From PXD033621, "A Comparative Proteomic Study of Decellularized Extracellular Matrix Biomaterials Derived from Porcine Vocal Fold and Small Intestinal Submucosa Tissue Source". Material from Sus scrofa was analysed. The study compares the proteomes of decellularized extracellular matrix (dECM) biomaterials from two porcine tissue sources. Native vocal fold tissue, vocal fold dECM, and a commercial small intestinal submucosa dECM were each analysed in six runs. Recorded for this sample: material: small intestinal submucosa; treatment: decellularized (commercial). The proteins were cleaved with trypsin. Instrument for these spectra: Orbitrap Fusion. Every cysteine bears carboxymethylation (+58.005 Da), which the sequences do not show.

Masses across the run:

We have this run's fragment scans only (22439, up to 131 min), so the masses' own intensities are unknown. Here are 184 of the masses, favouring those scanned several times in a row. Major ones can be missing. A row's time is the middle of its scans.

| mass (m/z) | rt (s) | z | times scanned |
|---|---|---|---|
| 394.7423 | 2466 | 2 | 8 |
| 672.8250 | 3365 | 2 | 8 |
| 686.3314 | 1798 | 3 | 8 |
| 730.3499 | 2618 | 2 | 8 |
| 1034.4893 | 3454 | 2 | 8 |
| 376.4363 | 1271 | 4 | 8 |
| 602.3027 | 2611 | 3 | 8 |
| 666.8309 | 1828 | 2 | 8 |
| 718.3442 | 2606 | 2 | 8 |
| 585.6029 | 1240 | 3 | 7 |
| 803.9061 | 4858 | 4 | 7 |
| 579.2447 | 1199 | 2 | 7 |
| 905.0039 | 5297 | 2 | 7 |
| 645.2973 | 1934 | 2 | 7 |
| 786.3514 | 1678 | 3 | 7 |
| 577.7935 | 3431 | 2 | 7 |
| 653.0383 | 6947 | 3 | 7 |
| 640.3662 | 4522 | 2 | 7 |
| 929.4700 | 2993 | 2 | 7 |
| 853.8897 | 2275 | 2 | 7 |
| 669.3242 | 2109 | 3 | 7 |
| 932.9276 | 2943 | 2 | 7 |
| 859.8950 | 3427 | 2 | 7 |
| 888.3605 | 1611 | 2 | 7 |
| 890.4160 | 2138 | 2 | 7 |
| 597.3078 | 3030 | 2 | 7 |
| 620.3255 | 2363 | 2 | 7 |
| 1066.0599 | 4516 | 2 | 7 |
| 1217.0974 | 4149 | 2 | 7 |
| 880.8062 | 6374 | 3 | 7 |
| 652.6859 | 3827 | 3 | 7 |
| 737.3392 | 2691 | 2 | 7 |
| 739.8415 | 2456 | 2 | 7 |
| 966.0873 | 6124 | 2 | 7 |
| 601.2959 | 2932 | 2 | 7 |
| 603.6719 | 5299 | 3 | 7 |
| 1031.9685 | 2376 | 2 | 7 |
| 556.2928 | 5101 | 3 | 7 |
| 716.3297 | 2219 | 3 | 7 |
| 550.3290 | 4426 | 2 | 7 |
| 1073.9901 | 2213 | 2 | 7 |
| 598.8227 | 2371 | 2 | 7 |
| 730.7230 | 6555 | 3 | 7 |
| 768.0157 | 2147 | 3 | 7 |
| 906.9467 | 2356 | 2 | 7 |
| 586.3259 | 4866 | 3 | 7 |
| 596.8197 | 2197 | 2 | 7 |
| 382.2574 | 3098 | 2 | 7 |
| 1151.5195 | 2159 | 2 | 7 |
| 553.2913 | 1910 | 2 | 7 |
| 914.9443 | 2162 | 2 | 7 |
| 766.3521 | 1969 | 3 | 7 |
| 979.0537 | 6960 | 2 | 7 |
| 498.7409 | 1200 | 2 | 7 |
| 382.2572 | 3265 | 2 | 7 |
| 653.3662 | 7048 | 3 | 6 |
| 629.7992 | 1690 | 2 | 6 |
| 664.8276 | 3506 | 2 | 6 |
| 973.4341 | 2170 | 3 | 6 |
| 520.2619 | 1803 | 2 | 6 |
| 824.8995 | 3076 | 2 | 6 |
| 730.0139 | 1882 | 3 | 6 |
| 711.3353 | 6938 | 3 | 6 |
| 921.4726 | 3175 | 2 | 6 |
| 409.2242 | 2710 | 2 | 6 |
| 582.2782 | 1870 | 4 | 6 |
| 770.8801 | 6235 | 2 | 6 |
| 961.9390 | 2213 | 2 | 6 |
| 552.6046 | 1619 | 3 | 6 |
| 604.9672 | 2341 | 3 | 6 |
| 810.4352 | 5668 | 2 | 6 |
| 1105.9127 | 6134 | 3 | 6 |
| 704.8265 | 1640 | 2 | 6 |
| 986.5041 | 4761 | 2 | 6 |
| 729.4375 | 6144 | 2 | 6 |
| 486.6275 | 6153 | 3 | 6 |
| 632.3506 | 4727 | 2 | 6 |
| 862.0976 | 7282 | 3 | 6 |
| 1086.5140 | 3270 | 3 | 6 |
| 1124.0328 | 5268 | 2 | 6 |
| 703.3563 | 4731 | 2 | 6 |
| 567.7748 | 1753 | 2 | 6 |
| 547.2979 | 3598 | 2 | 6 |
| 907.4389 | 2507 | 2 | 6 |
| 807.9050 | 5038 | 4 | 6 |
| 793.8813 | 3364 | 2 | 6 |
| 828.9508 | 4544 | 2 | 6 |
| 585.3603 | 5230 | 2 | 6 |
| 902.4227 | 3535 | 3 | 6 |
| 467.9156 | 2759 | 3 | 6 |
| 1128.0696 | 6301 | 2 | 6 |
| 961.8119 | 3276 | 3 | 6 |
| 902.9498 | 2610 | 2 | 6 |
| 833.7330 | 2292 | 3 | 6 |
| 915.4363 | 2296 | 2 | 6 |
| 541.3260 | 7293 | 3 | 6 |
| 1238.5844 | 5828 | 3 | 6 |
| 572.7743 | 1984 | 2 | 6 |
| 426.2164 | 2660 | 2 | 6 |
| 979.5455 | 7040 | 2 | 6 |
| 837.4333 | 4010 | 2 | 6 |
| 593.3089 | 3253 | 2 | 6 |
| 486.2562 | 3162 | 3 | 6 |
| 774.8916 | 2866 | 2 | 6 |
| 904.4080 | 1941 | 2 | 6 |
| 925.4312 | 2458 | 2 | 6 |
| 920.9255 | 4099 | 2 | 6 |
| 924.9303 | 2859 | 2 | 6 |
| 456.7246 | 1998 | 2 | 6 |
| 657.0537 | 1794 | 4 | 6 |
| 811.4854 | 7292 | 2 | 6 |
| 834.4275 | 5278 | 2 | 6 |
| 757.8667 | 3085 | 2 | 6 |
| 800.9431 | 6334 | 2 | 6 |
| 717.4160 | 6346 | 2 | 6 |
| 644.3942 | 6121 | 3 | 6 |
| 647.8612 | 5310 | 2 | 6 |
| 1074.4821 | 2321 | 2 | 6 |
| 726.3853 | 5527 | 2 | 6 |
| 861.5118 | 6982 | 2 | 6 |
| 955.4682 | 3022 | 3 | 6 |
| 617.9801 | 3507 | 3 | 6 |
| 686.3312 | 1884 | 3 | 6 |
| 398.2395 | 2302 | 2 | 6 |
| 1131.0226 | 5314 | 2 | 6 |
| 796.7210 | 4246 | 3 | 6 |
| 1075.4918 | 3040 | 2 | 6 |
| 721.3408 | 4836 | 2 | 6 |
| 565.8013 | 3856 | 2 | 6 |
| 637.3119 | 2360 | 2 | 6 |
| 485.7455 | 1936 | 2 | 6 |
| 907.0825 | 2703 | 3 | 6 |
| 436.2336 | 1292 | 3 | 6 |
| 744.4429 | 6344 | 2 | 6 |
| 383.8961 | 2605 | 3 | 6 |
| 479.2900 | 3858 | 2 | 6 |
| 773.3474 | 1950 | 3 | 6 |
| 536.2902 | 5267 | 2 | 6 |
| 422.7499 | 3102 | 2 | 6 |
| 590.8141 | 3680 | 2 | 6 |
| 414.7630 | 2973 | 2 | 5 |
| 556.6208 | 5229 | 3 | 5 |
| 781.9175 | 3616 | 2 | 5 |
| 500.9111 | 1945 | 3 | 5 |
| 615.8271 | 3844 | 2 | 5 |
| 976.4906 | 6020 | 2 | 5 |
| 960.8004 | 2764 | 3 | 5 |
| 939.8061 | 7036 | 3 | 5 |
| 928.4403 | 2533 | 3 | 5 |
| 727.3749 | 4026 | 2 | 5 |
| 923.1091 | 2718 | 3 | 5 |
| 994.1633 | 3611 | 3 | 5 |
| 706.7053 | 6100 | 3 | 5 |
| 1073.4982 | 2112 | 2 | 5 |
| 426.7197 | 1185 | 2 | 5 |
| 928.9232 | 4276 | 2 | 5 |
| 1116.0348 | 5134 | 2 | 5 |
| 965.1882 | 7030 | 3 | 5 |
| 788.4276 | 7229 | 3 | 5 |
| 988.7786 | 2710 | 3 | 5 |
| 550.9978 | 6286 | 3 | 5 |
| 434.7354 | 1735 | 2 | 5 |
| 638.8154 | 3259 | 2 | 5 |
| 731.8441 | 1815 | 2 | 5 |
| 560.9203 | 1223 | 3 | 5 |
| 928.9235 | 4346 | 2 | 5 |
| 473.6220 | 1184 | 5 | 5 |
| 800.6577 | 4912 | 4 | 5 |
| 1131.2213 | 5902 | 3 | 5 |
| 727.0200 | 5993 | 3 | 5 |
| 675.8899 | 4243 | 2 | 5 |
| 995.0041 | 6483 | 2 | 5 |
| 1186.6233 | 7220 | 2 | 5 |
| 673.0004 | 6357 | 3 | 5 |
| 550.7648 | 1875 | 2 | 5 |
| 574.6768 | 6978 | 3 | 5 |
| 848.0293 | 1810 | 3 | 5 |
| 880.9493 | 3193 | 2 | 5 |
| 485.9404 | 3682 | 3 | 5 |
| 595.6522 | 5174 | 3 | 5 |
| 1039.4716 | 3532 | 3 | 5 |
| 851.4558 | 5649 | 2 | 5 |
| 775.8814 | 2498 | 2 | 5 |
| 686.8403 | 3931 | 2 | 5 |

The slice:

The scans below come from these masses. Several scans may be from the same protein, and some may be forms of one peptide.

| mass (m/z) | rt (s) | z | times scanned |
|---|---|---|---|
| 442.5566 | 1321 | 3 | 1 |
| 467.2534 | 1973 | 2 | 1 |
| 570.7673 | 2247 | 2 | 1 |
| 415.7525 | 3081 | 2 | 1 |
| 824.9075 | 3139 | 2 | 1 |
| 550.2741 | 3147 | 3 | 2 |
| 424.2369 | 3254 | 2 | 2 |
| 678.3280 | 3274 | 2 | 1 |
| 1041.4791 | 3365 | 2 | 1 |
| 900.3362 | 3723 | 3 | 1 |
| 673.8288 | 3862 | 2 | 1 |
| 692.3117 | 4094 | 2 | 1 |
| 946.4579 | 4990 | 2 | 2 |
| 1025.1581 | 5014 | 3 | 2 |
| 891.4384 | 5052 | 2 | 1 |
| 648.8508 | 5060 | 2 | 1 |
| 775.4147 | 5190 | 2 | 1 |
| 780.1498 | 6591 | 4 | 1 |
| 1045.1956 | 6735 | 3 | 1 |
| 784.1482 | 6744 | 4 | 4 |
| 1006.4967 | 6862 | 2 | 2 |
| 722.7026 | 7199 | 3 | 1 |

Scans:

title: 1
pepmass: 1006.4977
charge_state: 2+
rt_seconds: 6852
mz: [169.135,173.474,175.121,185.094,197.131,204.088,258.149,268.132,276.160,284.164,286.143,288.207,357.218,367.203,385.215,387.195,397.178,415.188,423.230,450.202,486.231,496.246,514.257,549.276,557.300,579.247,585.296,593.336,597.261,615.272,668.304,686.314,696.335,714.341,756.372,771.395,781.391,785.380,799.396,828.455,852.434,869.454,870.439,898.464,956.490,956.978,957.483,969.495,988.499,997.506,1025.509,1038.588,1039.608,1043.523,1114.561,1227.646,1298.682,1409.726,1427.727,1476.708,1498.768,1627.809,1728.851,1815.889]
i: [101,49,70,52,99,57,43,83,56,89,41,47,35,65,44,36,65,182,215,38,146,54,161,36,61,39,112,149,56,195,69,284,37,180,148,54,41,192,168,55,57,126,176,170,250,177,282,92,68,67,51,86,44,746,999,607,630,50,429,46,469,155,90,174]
Rank 1: VPSTEAEALASSLM(diox)GLFEK, good, 90%
Source protein: Rab GDP dissociation inhibitor beta (GDI2, Q6Q7J2)
Labelled peaks: 169.14 is a2, 185.09 is internal PS, 197.13 is b2, 258.15 is y2-H2O, 268.13 is internal PST-H2O, 276.16 is y2, 284.16 is b3, 286.14 is internal PST, 357.22 is a4, 367.20 is b4-H2O, 385.22 is b4, 415.19 is internal PSTE, 423.23 is y3, 496.25 is b5-H2O, 514.26 is b5, 549.28 is y10-NH3(2+), 557.30 is a6, 585.30 is b6, 593.34 is y5, 615.27 is internal PSTEAE, 696.34 is b7-H2O, 714.34 is b7, 756.37 is y6, 785.38 is b8, 852.43 is y7-NH3, 869.45 is y7, 898.46 is b9, 956.49 is y8, 956.98 is y18(2+), 957.48 is y18(2+) isotope, 969.50 is b10, 997.51 is precursor-H2O(2+), 1025.51 is y9-H2O, 1043.52 is y9, 1114.56 is y10, 1227.65 is y11, 1298.68 is y12, 1409.73 is y13-H2O, 1427.73 is y13, 1476.71 is b15, 1498.77 is y14, 1627.81 is y15, 1728.85 is y16, 1815.89 is y17

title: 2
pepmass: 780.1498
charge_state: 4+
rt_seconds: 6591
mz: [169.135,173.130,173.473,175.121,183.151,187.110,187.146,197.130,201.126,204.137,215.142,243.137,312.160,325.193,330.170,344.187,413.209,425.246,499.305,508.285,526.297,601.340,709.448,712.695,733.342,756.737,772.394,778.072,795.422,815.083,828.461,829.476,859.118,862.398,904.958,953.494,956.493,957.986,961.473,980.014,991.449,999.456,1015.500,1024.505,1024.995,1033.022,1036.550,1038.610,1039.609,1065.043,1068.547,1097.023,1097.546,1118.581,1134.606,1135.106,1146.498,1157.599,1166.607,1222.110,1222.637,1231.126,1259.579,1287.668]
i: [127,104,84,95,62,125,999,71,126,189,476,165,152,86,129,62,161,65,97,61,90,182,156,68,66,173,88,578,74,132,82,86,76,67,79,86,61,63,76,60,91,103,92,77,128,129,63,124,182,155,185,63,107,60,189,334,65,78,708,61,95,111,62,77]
Rank 1: TIESILEPVAQQISHLVIM(ox)HEEGEVDGK, good, 90%
Source protein: Vinculin (VCL, P26234)
Labelled peaks: 173.13 is internal SI-CO, 187.11 is y2-NH3, 187.15 is a2, 197.13 is b2-H2O, 201.13 is internal SI, 204.14 is y2, 215.14 is b2, 243.14 is internal IE, 312.16 is internal IES-H2O, 330.17 is internal IES, 344.19 is b3, 413.21 is b4-H2O, 526.30 is b5-H2O, 712.70 is y19(3+), 733.34 is y7, 778.07 is y21(3+), 862.40 is y8, 904.96 is y16(2+), 999.46 is y9, 1024.51 is y18-NH3(2+), 1033.02 is y18(2+), 1068.55 is y19(2+), 1134.61 is y21-CH4SO(2+), 1135.11 is y21-CH4SO(2+) isotope, 1146.50 is y10, 1157.60 is y21-H2O(2+), 1166.61 is y21(2+), 1222.11 is y22-H2O(2+), 1231.13 is y22(2+), 1259.58 is y11, 1287.67 is y23(2+)

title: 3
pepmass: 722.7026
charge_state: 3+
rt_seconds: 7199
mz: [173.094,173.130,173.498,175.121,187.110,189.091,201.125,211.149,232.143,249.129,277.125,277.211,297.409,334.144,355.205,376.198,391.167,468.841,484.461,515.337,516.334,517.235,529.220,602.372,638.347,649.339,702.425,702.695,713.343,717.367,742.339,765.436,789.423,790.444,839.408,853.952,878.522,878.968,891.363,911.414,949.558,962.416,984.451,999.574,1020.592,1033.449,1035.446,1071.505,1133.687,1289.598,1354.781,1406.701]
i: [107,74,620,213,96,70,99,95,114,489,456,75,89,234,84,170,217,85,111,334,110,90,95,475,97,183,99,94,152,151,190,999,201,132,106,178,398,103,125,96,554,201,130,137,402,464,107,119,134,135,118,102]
Rank 1: M(diox)LVEPACGAALAAIYSGLLGR, good, 85%
Source protein: L-serine deaminase (SDSL, A0A8D1M1C0)
Labelled peaks: 175.12 is y1, 232.14 is y2, 249.13 is a2, 277.13 is b2, 376.20 is b3, 515.34 is y5, 602.37 is y6, 765.44 is y7, 878.52 is y8, 891.36 is b8, 949.56 is y9, 962.42 is b9, 1020.59 is y10, 1033.45 is b10, 1133.69 is y11

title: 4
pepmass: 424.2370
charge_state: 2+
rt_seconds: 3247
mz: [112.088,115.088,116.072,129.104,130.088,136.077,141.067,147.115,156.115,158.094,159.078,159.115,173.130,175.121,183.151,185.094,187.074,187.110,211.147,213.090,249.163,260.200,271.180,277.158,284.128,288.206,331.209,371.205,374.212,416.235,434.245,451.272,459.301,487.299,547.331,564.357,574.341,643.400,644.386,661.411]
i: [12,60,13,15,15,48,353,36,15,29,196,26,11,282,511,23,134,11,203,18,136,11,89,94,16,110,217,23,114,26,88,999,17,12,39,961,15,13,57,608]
Rank 1: ADPLYIR, firm, 99%
Source protein: Tryptase (MCT7, Q9N2D1)
Labelled peaks: 112.09 is R-NH3 immonium, 136.08 is Y immonium, 158.09 is y1-NH3, 159.08 is a2, 175.12 is y1, 183.15 is internal PL-CO, 185.09 is internal DP-CO, 187.07 is b2, 211.15 is internal PL, 213.09 is internal DP, 249.16 is internal LY-CO, 271.18 is y2-NH3, 277.16 is internal LY, 284.13 is b3, 288.21 is y2, 331.21 is y5(2+), 374.21 is internal PLY, 434.25 is y3-NH3, 451.27 is y3, 487.30 is internal PLYI, 547.33 is y4-NH3, 564.36 is y4, 644.39 is y5-NH3, 661.41 is y5

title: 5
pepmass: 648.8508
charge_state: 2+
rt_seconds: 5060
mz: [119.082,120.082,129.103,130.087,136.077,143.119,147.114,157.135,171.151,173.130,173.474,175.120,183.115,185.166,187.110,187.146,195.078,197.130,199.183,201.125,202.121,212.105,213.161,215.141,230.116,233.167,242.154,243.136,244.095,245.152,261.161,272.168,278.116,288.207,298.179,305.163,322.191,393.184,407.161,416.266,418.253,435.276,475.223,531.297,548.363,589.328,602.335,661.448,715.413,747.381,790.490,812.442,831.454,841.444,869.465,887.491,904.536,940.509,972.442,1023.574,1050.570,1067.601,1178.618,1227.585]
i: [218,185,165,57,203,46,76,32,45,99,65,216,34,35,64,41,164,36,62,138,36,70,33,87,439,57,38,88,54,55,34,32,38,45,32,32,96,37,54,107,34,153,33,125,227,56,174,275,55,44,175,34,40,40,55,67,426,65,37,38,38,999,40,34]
Rank 1: TQYNEILLFR, firm, 99%
Source protein: C-reactive protein (CRP, O19062)
Labelled peaks: 120.08 is F immonium, 136.08 is Y immonium, 175.12 is y1, 202.12 is a2, 212.11 is b2-H2O, 215.14 is internal EI-CO, 230.12 is b2, 233.17 is internal LF-CO, 243.14 is internal EI, 244.10 is internal NE, 261.16 is internal LF, 278.12 is internal YN, 305.16 is y2-NH3, 322.19 is y2, 393.18 is b3, 407.16 is internal YNE, 418.25 is y3-NH3, 435.28 is y3, 548.36 is y4, 589.33 is y9-H2O(2+), 661.45 is y5, 790.49 is y6, 904.54 is y7, 1050.57 is y8-NH3, 1067.60 is y8

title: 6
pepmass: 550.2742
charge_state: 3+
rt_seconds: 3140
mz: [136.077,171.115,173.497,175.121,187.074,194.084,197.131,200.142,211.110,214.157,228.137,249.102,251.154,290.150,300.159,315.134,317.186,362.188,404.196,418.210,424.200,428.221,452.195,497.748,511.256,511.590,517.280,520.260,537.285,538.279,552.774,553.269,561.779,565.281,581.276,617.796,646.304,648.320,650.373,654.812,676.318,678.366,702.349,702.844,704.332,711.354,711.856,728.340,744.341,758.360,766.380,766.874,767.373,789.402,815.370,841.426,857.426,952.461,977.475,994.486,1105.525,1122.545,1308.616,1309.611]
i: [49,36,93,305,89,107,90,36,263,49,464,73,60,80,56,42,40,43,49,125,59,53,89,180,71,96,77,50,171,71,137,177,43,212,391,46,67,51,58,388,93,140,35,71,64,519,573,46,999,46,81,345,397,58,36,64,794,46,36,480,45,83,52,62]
Rank 1: VQLGEQHLYYQDR, firm, 99%
Source protein: Tryptase (MCT7, Q9N2D1)
Labelled peaks: 136.08 is Y immonium, 171.12 is internal LG, 175.12 is y1, 187.07 is internal GE, 200.14 is a2, 211.11 is b2-NH3, 228.14 is b2, 251.15 is internal HL, 290.15 is y2, 300.16 is internal LGE, 315.13 is internal GEQ, 418.21 is y3, 428.22 is internal QLGE, 452.20 is internal GEQH, 497.75 is y7(2+), 552.77 is y8-H2O(2+), 553.27 is y8-NH3(2+), 561.78 is y8(2+), 581.28 is y4, 646.30 is y10-NH3(2+), 654.81 is y10(2+), 702.35 is y11-H2O(2+), 702.84 is y11-NH3(2+), 711.35 is y11(2+), 711.86 is y11(2+) isotope, 744.34 is y5, 766.38 is y12-H2O(2+), 766.87 is y12-NH3(2+), 767.37 is y12-NH3(2+) isotope, 857.43 is y6, 994.49 is y7, 1105.53 is y8-NH3, 1122.55 is y8, 1308.62 is y10, 1309.61 is y10 isotope

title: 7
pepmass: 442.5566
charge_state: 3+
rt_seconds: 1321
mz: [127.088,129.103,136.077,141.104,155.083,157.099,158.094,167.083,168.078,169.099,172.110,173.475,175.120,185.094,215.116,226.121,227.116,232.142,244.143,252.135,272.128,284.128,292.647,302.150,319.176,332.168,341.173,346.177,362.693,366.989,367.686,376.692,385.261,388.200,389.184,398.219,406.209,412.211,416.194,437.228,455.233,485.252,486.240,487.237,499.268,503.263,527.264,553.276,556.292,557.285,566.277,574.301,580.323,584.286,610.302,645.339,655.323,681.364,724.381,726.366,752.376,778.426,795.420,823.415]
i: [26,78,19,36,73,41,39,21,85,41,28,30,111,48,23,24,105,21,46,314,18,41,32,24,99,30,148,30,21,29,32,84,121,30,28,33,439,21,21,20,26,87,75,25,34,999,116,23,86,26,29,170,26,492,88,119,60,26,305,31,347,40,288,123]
Rank 1: SRPGEGPAAPSSGR, firm, 99%
Source protein: Tensin 1 (A0A8D1EGZ7)
Labelled peaks: 127.09 is internal PG-CO, 141.10 is internal PA-CO, 155.08 is internal PG, 157.10 is internal PS-CO, 158.09 is y1-NH3, 167.08 is internal PS-H2O, 169.10 is internal PA, 175.12 is y1, 185.09 is internal PS, 215.12 is y2-NH3, 226.12 is internal GPA, 227.12 is b2-NH3, 232.14 is y2, 244.14 is b2, 252.14 is y5(2+), 272.13 is internal PSS, 284.13 is internal PGE, 292.65 is b6(2+), 302.15 is y3-NH3, 319.18 is y3, 332.17 is b7-H2O(2+), 341.17 is b7(2+), 362.69 is y8-H2O(2+), 367.69 is b8-H2O(2+), 376.69 is b8(2+), 388.20 is y4-H2O, 389.18 is y4-NH3, 398.22 is b4, 406.21 is y4, 412.21 is b9(2+), 485.25 is y5-H2O, 486.24 is y5-NH3, 499.27 is a5, 503.26 is y5, 527.26 is b5, 556.29 is y6-H2O, 566.28 is b6-H2O, 574.30 is y6, 584.29 is b6, 645.34 is y7, 724.38 is y8-H2O, 752.38 is b8, 795.42 is a9, 823.42 is b9

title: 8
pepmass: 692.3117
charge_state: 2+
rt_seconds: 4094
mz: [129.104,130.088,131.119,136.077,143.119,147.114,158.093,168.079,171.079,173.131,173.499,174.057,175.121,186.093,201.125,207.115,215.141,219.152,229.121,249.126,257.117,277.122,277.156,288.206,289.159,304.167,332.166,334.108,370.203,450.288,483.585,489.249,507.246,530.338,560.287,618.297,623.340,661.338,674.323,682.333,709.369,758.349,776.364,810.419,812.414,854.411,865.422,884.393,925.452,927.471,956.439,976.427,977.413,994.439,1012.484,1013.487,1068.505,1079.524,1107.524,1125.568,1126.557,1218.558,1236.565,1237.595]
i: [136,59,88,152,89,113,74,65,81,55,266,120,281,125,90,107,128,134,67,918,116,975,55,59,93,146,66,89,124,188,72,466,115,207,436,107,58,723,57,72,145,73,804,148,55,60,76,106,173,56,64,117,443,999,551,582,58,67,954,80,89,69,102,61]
Rank 1: FEIW(diox)DTAGQER, good, 90%
Source protein: Ras-related protein Rab-5A (RAB5A, Q06AU6)
Labelled peaks: 158.09 is y1-NH3, 175.12 is y1, 249.13 is a2, 277.12 is b2, 304.17 is y2, 332.17 is internal IW(diox), 334.11 is internal W(diox)D, 489.25 is y4, 560.29 is y5, 661.34 is y6, 758.35 is y7-H2O, 776.36 is y7, 976.43 is y8-H2O, 977.41 is y8-NH3, 994.44 is y8, 1107.52 is y9, 1218.56 is y10-H2O, 1236.57 is y10

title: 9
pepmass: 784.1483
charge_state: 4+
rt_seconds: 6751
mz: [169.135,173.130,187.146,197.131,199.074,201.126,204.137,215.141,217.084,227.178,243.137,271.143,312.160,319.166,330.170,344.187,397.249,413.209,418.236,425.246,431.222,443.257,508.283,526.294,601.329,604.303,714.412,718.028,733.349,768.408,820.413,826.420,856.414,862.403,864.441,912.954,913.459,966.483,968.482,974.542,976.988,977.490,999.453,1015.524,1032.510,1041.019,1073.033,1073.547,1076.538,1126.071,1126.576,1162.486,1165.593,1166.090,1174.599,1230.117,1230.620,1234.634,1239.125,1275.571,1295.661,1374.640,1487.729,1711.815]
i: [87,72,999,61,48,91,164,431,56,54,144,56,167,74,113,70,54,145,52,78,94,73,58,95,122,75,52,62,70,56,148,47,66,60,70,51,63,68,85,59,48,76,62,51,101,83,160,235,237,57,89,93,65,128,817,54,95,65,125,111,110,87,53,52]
Compared with scan 2, this peptide measures about 15.99 Da heavier. Recurring here: scan 2's b2, b3, y2, y7 and y9. Moved by the same mass, divided by the ion's charge: that scan's y10 to 1162.49, y11 to 1275.57, y16(2+) to 912.95, y18(2+) to 1041.02, y19(2+) to 1076.54.
Rank 1: TIESILEPVAQQISHLVIM(diox)HEEGEVDGK, good, 90%
Source protein: Vinculin (VCL, P26234)
Labelled peaks: 173.13 is internal SI-CO, 187.15 is a2, 197.13 is b2-H2O, 199.07 is internal ES-H2O, 201.13 is internal SI, 204.14 is y2, 215.14 is b2, 217.08 is internal ES, 227.18 is internal IL, 243.14 is internal IE, 312.16 is internal IES-H2O, 319.17 is y3, 330.17 is internal IES, 344.19 is b3, 413.21 is b4-H2O, 418.24 is y4, 431.22 is b4, 443.26 is internal IESI, 526.29 is b5-H2O, 604.30 is y6, 718.03 is y19(3+), 733.35 is y7, 826.42 is y22(3+), 856.41 is y15(2+), 912.95 is y16(2+), 913.46 is y16(2+) isotope, 968.48 is y17-NH3(2+), 976.99 is y17(2+), 977.49 is y17(2+) isotope, 999.45 is y9, 1032.51 is y18-NH3(2+), 1041.02 is y18(2+), 1076.54 is y19(2+), 1126.07 is y20(2+), 1126.58 is y20(2+) isotope, 1162.49 is y10, 1165.59 is y21-H2O(2+), 1166.09 is y21-NH3(2+), 1174.60 is y21(2+), 1230.12 is y22-H2O(2+), 1230.62 is y22-H2O(2+) isotope, 1239.13 is y22(2+), 1275.57 is y11, 1295.66 is y23(2+), 1374.64 is y12, 1487.73 is y13, 1711.82 is y15

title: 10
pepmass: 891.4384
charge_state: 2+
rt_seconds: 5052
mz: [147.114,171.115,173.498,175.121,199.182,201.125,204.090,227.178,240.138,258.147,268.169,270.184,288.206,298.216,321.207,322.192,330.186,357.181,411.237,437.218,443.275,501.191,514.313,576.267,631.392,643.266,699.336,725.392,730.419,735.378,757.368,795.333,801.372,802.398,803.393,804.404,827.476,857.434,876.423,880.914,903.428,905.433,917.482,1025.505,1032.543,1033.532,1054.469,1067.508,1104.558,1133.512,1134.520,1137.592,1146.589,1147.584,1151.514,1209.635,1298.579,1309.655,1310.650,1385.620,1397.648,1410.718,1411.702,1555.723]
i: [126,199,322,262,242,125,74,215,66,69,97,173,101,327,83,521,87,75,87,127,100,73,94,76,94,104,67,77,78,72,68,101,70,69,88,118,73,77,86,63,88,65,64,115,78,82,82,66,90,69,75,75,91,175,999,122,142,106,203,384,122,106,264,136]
Rank 1: IIAVSFPSTANEDN(deam)FR, firm, 99%
Source protein: Tensin 1 (A0A8D1EGZ7)
Labelled peaks: 171.12 is internal AV, 175.12 is y1, 199.18 is a2, 227.18 is b2, 240.14 is internal AVS-H2O, 258.15 is internal AVS, 298.22 is b3, 322.19 is y2, 357.18 is internal PSTA, 437.22 is y3, 576.27 is y10(2+), 631.39 is b6, 795.33 is y6, 1054.47 is y9, 1133.51 is y10-H2O, 1134.52 is y10-H2O isotope, 1151.51 is y10, 1298.58 is y11, 1385.62 is y12, 1555.72 is y14

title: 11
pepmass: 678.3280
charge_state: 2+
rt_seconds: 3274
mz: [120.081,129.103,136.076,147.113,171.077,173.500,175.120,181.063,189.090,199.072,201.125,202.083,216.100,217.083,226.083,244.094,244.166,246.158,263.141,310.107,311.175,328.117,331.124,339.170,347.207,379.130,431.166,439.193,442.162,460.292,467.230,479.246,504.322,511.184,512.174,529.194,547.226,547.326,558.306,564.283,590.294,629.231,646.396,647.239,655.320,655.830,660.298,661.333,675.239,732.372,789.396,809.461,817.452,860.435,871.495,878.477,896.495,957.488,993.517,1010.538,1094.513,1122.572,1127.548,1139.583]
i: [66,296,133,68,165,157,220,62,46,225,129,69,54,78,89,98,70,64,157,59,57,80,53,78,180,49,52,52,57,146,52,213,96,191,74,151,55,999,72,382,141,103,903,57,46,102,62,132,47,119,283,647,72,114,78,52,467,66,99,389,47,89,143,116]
Rank 1: ESENSYVSLTAR, firm, 99%
Source protein: C-reactive protein (CRP, O19062)
Labelled peaks: 136.08 is Y immonium, 175.12 is y1, 189.09 is a2, 199.07 is b2-H2O, 201.13 is internal SL, 202.08 is internal NS, 216.10 is internal EN-CO, 217.08 is b2, 226.08 is internal EN-H2O, 244.09 is internal EN, 246.16 is y2, 263.14 is internal YV, 328.12 is b3-H2O, 347.21 is y3, 442.16 is b4-H2O, 460.29 is y4, 529.19 is b5-H2O, 547.33 is y5, 646.40 is y6, 809.46 is y7, 878.48 is y8-H2O, 896.50 is y8, 993.52 is y9-NH3, 1010.54 is y9, 1139.58 is y10

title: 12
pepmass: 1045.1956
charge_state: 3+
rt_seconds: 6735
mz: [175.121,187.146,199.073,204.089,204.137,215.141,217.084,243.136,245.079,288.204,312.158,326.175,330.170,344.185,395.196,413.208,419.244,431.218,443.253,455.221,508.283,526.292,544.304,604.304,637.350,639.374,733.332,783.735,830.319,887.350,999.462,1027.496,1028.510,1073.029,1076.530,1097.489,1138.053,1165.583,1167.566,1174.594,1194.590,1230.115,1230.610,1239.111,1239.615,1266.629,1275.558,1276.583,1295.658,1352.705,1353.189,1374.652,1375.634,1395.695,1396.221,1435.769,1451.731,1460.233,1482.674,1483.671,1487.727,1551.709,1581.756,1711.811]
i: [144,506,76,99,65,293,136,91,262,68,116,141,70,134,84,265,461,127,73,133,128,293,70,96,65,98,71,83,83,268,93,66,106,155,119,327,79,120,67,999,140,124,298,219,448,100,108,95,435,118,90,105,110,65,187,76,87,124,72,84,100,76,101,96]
Rank 1: TIESILEPVAQQISHLVIM(ox)H(ox)EEGEVDGK, speculative, 35%
Source protein: Vinculin (VCL, P26234), if the peptide is right
Labelled peaks: 187.15 is a2, 199.07 is internal ES-H2O, 204.14 is y2, 215.14 is b2, 217.08 is internal ES, 243.14 is internal IE, 312.16 is internal IES-H2O, 326.18 is b3-H2O, 330.17 is internal IES, 344.19 is b3, 413.21 is b4-H2O, 431.22 is b4, 443.25 is internal IESI, 526.29 is b5-H2O, 544.30 is b5, 604.30 is y6, 639.37 is b6-H2O, 733.33 is y7, 1076.53 is y19(2+), 1165.58 is y21-H2O(2+), 1174.59 is y21(2+), 1230.12 is y22-H2O(2+), 1230.61 is y22-NH3(2+), 1239.11 is y22(2+), 1239.62 is y22(2+) isotope, 1275.56 is y11, 1295.66 is y23(2+), 1374.65 is y12, 1395.70 is y25(2+), 1451.73 is y26-NH3(2+), 1460.23 is y26(2+), 1487.73 is y13, 1711.81 is y15

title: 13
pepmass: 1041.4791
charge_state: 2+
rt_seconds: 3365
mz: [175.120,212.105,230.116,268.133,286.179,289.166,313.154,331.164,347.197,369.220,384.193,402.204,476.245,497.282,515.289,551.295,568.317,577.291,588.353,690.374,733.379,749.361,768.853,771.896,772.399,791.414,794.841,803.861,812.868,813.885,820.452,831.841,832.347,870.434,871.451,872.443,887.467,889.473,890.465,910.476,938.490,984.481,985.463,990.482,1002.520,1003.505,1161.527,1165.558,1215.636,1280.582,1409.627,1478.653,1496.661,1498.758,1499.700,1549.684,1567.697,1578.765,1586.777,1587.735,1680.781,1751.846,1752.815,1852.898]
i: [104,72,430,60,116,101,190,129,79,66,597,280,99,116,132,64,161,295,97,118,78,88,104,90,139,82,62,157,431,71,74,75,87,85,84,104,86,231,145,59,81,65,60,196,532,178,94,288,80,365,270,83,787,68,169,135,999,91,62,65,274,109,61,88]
Rank 1: TQTAIASEDM(diox)PNTLTEAEK, good, 90%
Source protein: Spectrin beta chain (A0A480YNX2)
Labelled peaks: 212.11 is b2-H2O, 230.12 is b2, 286.18 is internal TAI, 313.15 is b3-H2O, 331.16 is b3, 347.20 is y3, 384.19 is b4-H2O, 402.20 is b4, 476.25 is y4, 497.28 is b5-H2O, 515.29 is b5, 568.32 is b6-H2O, 577.29 is y5, 690.37 is y6, 791.41 is y7, 887.47 is y8-H2O, 1002.52 is y9, 1165.56 is y10, 1280.58 is y11, 1409.63 is y12, 1478.65 is y13-H2O, 1496.66 is y13, 1549.68 is y14-H2O, 1567.70 is y14, 1680.78 is y15

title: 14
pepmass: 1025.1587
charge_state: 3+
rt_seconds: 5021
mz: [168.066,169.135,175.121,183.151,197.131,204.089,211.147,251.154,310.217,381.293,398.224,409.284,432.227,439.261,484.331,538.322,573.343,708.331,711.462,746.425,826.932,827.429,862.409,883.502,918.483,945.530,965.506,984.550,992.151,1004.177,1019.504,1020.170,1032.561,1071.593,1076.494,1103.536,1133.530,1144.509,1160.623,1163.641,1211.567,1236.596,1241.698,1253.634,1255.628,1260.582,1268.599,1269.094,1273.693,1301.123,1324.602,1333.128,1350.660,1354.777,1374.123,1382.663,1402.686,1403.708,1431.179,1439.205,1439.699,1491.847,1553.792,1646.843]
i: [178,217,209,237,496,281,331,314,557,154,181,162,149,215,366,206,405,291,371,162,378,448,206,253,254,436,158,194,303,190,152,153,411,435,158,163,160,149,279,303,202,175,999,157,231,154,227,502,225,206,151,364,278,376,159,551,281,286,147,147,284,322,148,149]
Rank 1: VPIVENSECDM(ox)QYHLGLSTGDNIPIVR, firm, 99%
Source protein: Tryptase (MCT7, Q9N2D1)
Labelled peaks: 169.14 is a2, 175.12 is y1, 197.13 is b2, 310.22 is b3, 381.29 is a4, 409.28 is b4, 439.26 is internal PIVE, 484.33 is y4, 538.32 is b5, 711.46 is y6, 746.43 is y14(2+), 883.50 is y8, 965.51 is y17(2+), 984.55 is y9, 992.15 is y26(3+), 1019.50 is precursor-NH3(3+), 1071.59 is y10, 1103.54 is y19(2+), 1144.51 is b10, 1211.57 is y21(2+), 1236.60 is y22-CH4SO(2+), 1241.70 is y12, 1268.60 is y22(2+), 1269.09 is y22(2+) isotope, 1324.60 is y23-NH3(2+), 1333.13 is y23(2+), 1354.78 is y13, 1374.12 is y24-NH3(2+), 1382.66 is y24(2+), 1439.21 is y25(2+), 1439.70 is y25(2+) isotope, 1491.85 is y14

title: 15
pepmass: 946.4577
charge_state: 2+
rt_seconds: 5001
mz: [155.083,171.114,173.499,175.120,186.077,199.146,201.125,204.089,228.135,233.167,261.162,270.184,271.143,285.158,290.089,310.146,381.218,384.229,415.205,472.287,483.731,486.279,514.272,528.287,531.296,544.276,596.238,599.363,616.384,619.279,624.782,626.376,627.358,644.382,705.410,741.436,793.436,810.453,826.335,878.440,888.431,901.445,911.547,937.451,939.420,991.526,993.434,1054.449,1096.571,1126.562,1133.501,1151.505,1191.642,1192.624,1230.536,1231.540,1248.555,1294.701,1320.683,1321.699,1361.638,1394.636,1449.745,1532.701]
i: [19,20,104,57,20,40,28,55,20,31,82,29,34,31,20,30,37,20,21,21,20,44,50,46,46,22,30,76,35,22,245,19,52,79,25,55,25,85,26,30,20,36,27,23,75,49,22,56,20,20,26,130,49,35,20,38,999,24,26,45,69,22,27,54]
Rank 1: LFVGNLPPDITEEEM(diox)R, good, 85%
Source protein: Non-POU domain-containing octamer-binding protein (A0A8D0YYW2)
Labelled peaks: 175.12 is y1, 228.14 is internal NL, 233.17 is a2, 261.16 is b2, 271.14 is internal VGN, 285.16 is internal GNL, 384.23 is internal VGNL, 514.27 is b5-NH3, 531.30 is b5, 596.24 is y4, 616.38 is a6, 624.78 is y10(2+), 626.38 is b6-H2O, 627.36 is b6-NH3, 644.38 is b6, 741.44 is b7, 826.34 is y6, 937.45 is precursor-H2O(2+), 939.42 is y7, 1054.45 is y8, 1133.50 is y9-H2O, 1151.51 is y9, 1230.54 is y10-H2O, 1231.54 is y10-NH3, 1248.56 is y10, 1361.64 is y11, 1532.70 is y13

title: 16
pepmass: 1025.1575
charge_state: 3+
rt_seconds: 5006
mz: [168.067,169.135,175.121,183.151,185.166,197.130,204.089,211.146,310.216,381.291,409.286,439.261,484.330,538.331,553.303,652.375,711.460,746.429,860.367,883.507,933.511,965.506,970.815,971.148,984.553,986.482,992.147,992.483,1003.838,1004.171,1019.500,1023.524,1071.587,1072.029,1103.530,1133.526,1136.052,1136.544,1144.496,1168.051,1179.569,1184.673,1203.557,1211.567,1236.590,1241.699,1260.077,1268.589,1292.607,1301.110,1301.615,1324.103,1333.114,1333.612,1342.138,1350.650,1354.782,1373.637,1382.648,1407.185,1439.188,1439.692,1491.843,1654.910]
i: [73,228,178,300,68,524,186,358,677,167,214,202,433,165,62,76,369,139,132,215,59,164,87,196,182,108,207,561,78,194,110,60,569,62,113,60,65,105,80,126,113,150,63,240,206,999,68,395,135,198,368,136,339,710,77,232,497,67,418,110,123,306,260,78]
The same precursor as scan 14 and at about the same time. Shared peaks include scan 14's y17(2+), y19(2+), y21(2+), y22(2+), y23(2+), y24(2+), y25(2+) and y26(3+).
Rank 1: VPIVENSECDM(ox)QYHLGLSTGDNIPIVR, firm, 99%
Source protein: Tryptase (MCT7, Q9N2D1)
Labelled peaks: 169.14 is a2, 175.12 is y1, 183.15 is internal PI-CO, 197.13 is b2, 211.15 is internal PI, 310.22 is b3, 381.29 is a4, 409.29 is b4, 439.26 is internal PIVE, 484.33 is y4, 538.33 is b5, 553.30 is internal PIVEN, 652.38 is b6, 711.46 is y6, 746.43 is y14(2+), 860.37 is b14(2+), 883.51 is y8, 933.51 is y17-CH4SO(2+), 965.51 is y17(2+), 984.55 is y9, 992.15 is y26(3+), 992.48 is y26(3+) isotope, 1003.84 is precursor-CH4SO(3+), 1004.17 is precursor-CH4SO(3+) isotope, 1019.50 is precursor-NH3(3+), 1071.59 is y10, 1103.53 is y19(2+), 1136.05 is y20-CH4SO(2+), 1136.54 is y20-CH4SO(2+) isotope, 1144.50 is b10, 1168.05 is y20(2+), 1179.57 is y21-CH4SO(2+), 1184.67 is y11, 1211.57 is y21(2+), 1236.59 is y22-CH4SO(2+), 1241.70 is y12, 1260.08 is y22-NH3(2+), 1268.59 is y22(2+), 1301.11 is y23-CH4SO(2+), 1301.62 is y23-CH4SO(2+) isotope, 1324.10 is y23-H2O(2+), 1333.11 is y23(2+), 1333.61 is y23(2+) isotope, 1350.65 is y24-CH4SO(2+), 1354.78 is y13, 1373.64 is y24-H2O(2+), 1382.65 is y24(2+), 1407.19 is y25-CH4SO(2+), 1439.19 is y25(2+), 1439.69 is y25(2+) isotope, 1491.84 is y14, 1654.91 is y15

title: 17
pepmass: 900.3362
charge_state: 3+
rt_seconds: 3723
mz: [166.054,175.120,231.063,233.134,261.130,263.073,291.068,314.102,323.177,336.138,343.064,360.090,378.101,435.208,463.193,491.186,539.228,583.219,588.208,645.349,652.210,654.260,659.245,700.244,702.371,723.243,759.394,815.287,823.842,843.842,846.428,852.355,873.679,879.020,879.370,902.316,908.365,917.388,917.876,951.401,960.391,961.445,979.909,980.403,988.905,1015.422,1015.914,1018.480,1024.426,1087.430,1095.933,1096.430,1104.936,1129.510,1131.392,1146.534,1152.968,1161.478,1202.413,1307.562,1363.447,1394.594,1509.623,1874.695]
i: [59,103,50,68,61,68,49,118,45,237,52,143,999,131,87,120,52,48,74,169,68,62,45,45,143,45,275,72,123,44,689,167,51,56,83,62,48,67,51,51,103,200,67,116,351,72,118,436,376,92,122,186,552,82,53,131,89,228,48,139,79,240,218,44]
Rank 1: DDM(ox)LCAGSEGHDSCQGDSGGPLVCR, firm, 99%
Source protein: Tryptase (MCT7, Q9N2D1)
Labelled peaks: 175.12 is y1, 231.06 is b2, 233.13 is internal M(ox)L-CO, 261.13 is internal M(ox)L, 263.07 is internal DM(ox), 314.10 is b3-CH4SO, 323.18 is y5(2+), 336.14 is y2, 360.09 is b3-H2O, 378.10 is b3, 435.21 is y3, 463.19 is a4, 491.19 is b4, 588.21 is b5-CH4SO, 645.35 is y5, 652.21 is b5, 659.25 is b6-CH4SO, 702.37 is y6, 723.24 is b6, 759.39 is y7, 823.84 is y15(2+), 843.84 is y16-NH3(2+), 846.43 is y8, 852.36 is y16(2+), 879.02 is precursor-CH4SO(3+), 908.37 is y17-NH3(2+), 951.40 is y18-H2O(2+), 960.39 is y18(2+), 961.45 is y9, 979.91 is y19-H2O(2+), 980.40 is y19-NH3(2+), 988.91 is y19(2+), 1015.42 is y20-H2O(2+), 1015.91 is y20-NH3(2+), 1018.48 is y10, 1024.43 is y20(2+), 1095.93 is y21-H2O(2+), 1096.43 is y21-NH3(2+), 1104.94 is y21(2+), 1129.51 is y11-NH3, 1146.53 is y11, 1152.97 is y22-NH3(2+), 1161.48 is y22(2+), 1307.56 is y12, 1394.59 is y13, 1509.62 is y14

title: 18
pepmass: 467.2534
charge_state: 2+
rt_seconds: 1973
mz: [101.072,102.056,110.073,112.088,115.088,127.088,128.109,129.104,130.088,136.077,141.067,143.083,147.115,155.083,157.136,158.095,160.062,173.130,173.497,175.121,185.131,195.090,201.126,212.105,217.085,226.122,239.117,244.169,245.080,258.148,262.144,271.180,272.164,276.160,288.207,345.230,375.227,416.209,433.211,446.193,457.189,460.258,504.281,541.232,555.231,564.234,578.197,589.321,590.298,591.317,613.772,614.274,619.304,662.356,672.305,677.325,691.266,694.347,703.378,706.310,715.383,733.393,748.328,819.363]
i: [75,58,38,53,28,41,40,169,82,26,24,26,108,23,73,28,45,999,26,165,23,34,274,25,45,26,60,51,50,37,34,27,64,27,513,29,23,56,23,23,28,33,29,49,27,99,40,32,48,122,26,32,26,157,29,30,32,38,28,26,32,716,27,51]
Rank 1: TVAASTDIR, firm, 99%
Source protein: Lysosome-associated membrane glycoprotein 1 (LAMP1, A0A8D1DTS3)
Labelled peaks: 112.09 is R-NH3 immonium, 115.09 is internal AA-CO, 143.08 is internal AA, 158.10 is y1-NH3, 173.13 is a2, 175.12 is y1, 201.13 is b2, 217.09 is internal TD, 244.17 is a3, 271.18 is y2-NH3, 272.16 is b3, 288.21 is y2, 504.28 is y4, 591.32 is y5, 662.36 is y6, 715.38 is y7-H2O, 733.39 is y7

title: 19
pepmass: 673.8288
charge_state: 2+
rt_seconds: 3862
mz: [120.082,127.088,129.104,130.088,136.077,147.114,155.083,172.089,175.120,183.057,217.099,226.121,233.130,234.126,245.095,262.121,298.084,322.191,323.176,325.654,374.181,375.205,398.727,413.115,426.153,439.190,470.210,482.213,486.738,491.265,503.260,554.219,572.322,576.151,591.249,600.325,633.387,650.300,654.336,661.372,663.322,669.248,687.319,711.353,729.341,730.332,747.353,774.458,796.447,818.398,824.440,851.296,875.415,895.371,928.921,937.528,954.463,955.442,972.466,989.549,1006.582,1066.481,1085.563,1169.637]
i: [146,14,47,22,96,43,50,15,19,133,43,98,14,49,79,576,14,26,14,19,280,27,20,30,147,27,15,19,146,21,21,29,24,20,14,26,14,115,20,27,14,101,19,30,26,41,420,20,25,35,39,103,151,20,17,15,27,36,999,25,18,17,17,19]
Rank 1: FNIPGAPPASM(diox)GR, good, 85%
Source protein: Rab GDP dissociation inhibitor beta (GDI2, Q6Q7J2)
Labelled peaks: 120.08 is F immonium, 127.09 is internal PG-CO, 155.08 is internal PG, 175.12 is y1, 226.12 is internal PGA, 234.13 is a2, 245.10 is b2-NH3, 262.12 is b2, 323.18 is internal PGAP, 325.65 is y6(2+), 374.18 is y7(2+), 375.21 is b3, 482.21 is y4, 486.74 is y10(2+), 491.27 is internal PGAPPA, 572.32 is a6, 600.33 is b6, 650.30 is y6, 729.34 is y7-H2O, 730.33 is y7-NH3, 747.35 is y7, 818.40 is y8, 875.42 is y9, 954.46 is y10-H2O, 955.44 is y10-NH3, 972.47 is y10, 1085.56 is y11

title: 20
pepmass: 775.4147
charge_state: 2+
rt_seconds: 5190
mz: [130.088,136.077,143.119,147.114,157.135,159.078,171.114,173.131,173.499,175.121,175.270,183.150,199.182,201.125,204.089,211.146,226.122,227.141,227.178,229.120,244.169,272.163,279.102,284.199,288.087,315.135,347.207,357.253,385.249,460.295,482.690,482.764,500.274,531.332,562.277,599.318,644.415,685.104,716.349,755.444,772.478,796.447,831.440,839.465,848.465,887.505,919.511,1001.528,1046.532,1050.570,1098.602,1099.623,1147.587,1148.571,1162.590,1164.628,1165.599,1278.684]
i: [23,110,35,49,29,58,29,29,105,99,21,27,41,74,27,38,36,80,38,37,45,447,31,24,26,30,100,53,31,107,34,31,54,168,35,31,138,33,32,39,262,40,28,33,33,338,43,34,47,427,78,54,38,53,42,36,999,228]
Rank 1: TGLIDYDQLALTAR, firm, 99%
Source protein: Serine hydroxymethyltransferase (A0A4X1W6X7)
Labelled peaks: 136.08 is Y immonium, 143.12 is internal GL-CO, 159.08 is b2, 171.11 is internal GL, 175.12 is y1, 199.18 is internal LI-CO, 201.13 is internal ID-CO, 227.18 is internal LI, 229.12 is internal ID, 244.17 is a3, 272.16 is b3, 279.10 is internal DY, 284.20 is internal GLI, 347.21 is y3, 357.25 is a4, 385.25 is b4, 460.30 is y4, 500.27 is b5, 531.33 is y5, 644.42 is y6, 755.44 is y7-NH3, 772.48 is y7, 887.51 is y8, 1050.57 is y9, 1147.59 is y10-H2O, 1148.57 is y10-NH3, 1165.60 is y10, 1278.68 is y11

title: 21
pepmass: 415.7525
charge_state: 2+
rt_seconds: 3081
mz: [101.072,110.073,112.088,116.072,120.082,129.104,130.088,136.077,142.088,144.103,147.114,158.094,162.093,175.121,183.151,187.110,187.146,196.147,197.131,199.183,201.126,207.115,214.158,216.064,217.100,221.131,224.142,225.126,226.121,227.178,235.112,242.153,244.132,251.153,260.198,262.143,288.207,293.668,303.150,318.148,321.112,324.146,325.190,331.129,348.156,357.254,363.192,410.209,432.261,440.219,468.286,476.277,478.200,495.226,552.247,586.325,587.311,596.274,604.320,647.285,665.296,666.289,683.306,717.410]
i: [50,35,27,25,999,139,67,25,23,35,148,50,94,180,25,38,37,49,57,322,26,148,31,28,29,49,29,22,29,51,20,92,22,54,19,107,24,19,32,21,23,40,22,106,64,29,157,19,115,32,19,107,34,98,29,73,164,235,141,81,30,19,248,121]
Rank 1: LLQLTDK, good, 95%
Source protein: Spectrin beta chain (A0A480YNX2)
Labelled peaks: 101.07 is Q immonium, 129.10 is y1-H2O, 130.09 is y1-NH3, 147.11 is y1, 199.18 is a2, 227.18 is b2, 244.13 is y2-H2O, 262.14 is y2, 293.67 is y5-H2O(2+), 363.19 is y3, 476.28 is y4, 586.33 is y5-H2O, 587.31 is y5-NH3

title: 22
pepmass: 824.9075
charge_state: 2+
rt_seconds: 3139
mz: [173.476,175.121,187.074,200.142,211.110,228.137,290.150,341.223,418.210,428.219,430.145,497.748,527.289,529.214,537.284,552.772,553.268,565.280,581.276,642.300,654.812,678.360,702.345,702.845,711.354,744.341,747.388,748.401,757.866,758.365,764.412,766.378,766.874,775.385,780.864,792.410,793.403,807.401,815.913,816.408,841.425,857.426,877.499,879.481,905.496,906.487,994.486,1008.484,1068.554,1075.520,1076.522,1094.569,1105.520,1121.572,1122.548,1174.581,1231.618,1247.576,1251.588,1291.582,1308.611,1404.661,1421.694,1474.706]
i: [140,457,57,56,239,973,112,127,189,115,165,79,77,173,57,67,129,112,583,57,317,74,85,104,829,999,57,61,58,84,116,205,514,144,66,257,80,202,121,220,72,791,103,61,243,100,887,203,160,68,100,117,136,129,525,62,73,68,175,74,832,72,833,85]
The same neutral mass as scan 6, at another charge and at about the same time. The peaks in common include scan 6's y5, y6, y7, y7(2+), y8, y10, y10(2+) and y11(2+).
Rank 1: VQLGEQHLYYQDR, firm, 99%
Source protein: Tryptase (MCT7, Q9N2D1)
Labelled peaks: 175.12 is y1, 187.07 is internal GE, 200.14 is a2, 211.11 is b2-NH3, 228.14 is b2, 290.15 is y2, 341.22 is b3, 418.21 is y3, 428.22 is internal QLGE, 497.75 is y7(2+), 527.29 is b5, 552.77 is y8-H2O(2+), 553.27 is y8-NH3(2+), 581.28 is y4, 654.81 is y10(2+), 702.35 is y11-H2O(2+), 702.85 is y11-NH3(2+), 711.35 is y11(2+), 744.34 is y5, 764.41 is a7, 766.38 is y12-H2O(2+), 766.87 is y12-NH3(2+), 775.39 is y12(2+), 792.41 is b7, 815.91 is precursor-H2O(2+), 816.41 is precursor-NH3(2+), 857.43 is y6, 877.50 is a8, 905.50 is b8, 994.49 is y7, 1068.55 is b9, 1105.52 is y8-NH3, 1122.55 is y8, 1231.62 is b10, 1251.59 is y9, 1291.58 is y10-NH3, 1308.61 is y10, 1404.66 is y11-NH3, 1421.69 is y11, 1474.71 is b12

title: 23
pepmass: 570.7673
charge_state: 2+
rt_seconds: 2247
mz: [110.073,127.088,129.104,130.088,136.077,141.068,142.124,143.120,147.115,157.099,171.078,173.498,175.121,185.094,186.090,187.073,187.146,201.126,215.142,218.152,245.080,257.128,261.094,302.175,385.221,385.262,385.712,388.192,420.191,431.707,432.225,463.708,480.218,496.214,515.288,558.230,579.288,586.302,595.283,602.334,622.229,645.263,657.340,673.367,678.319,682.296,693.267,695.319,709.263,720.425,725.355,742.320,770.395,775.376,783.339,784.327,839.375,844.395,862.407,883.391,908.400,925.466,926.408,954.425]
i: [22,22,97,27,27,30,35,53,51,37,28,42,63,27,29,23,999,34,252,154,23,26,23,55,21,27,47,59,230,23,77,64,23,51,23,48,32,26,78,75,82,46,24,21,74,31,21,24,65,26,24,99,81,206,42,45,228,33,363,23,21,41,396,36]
Rank 1: TISPM(ox)VM(diox)DAK, good, 85%
Source protein: Vinculin (VCL, P26234)
Labelled peaks: 129.10 is y1-H2O, 130.09 is y1-NH3, 147.12 is y1, 157.10 is internal SP-CO, 185.09 is internal SP, 187.07 is internal DA, 187.15 is a2, 201.13 is y2-NH3, 215.14 is b2, 218.15 is y2, 302.18 is b3, 388.19 is y7-CH4SO(2+), 420.19 is y7(2+), 431.71 is y8-CH4SO(2+), 463.71 is y8(2+), 496.21 is y4, 595.28 is y5, 622.23 is internal PM(ox)VM(diox)D, 678.32 is y6-CH4SO, 693.27 is internal PM(ox)VM(diox)DA, 742.32 is y6, 775.38 is y7-CH4SO, 839.38 is y7, 862.41 is y8-CH4SO, 908.40 is y8-H2O, 926.41 is y8

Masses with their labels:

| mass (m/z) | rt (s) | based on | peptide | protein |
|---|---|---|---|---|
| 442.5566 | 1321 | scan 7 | SRPGEGPAAPSSGR | Tensin 1 (A0A8D1EGZ7) |
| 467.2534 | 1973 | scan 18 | TVAASTDIR | LAMP1 |
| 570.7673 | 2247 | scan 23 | TISPM(ox)VM(diox)DAK | VCL |
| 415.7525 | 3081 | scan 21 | LLQLTDK | Spectrin beta chain (A0A480YNX2) |
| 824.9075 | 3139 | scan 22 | VQLGEQHLYYQDR | MCT7 |
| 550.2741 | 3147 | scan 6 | VQLGEQHLYYQDR | MCT7 |
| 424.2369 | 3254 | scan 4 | ADPLYIR | MCT7 |
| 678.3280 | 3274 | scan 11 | ESENSYVSLTAR | CRP |
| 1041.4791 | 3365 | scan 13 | TQTAIASEDM(diox)PNTLTEAEK | Spectrin beta chain (A0A480YNX2) |
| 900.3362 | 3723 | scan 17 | DDM(ox)LCAGSEGHDSCQGDSGGPLVCR | MCT7 |
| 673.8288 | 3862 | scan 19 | FNIPGAPPASM(diox)GR | GDI2 |
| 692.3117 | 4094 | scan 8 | FEIW(diox)DTAGQER | RAB5A |
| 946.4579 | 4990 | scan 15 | LFVGNLPPDITEEEM(diox)R | Non-POU domain-containing octamer-binding protein (A0A8D0YYW2) |
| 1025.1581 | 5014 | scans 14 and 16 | VPIVENSECDM(ox)QYHLGLSTGDNIPIVR | MCT7 |
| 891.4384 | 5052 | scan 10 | IIAVSFPSTANEDN(deam)FR | Tensin 1 (A0A8D1EGZ7) |
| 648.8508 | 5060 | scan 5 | TQYNEILLFR | CRP |
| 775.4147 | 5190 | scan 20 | TGLIDYDQLALTAR | Serine hydroxymethyltransferase (A0A4X1W6X7) |
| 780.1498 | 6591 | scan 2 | TIESILEPVAQQISHLVIM(ox)HEEGEVDGK | VCL |
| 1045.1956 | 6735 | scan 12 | TIESILEPVAQQISHLVIM(ox)H(ox)EEGEVDGK (only a guess) | VCL, if the peptide is right |
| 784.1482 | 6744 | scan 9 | TIESILEPVAQQISHLVIM(diox)HEEGEVDGK | VCL |
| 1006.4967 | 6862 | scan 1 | VPSTEAEALASSLM(diox)GLFEK | GDI2 |
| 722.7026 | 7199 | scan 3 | M(diox)LVEPACGAALAAIYSGLLGR | SDSL |

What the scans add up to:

- Scans 1 and 19: 2 peptides of Rab GDP dissociation inhibitor beta (GDI2, Q6Q7J2). These scans cover residues 56-68 and 119-137 of its 445 residues.
- Scans 2, 9 and 23: 2 peptides of Vinculin (VCL, P26234). These scans cover residues 8-35 and 794-803 of its 1135 residues. Scan 12 may belong here too.
- Scans 4, 6, 14, 16, 17 and 22: 4 peptides of Tryptase (MCT7, Q9N2D1). These scans cover residues 81-100 and 180-231 of its 275 residues.
- Scans 5 and 11: 2 peptides of C-reactive protein (CRP, O19062). These scans cover residues 33-44 and 75-84 of its 222 residues.
- Scans 7 and 10: 2 peptides of Tensin 1 (A0A8D1EGZ7). These scans cover residues 254-269 and 697-710 of its 1994 residues.
- Scans 13 and 21: 2 peptides of Spectrin beta chain (A0A480YNX2). These scans cover residues 1090-1108 and 2001-2007 of its 2373 residues.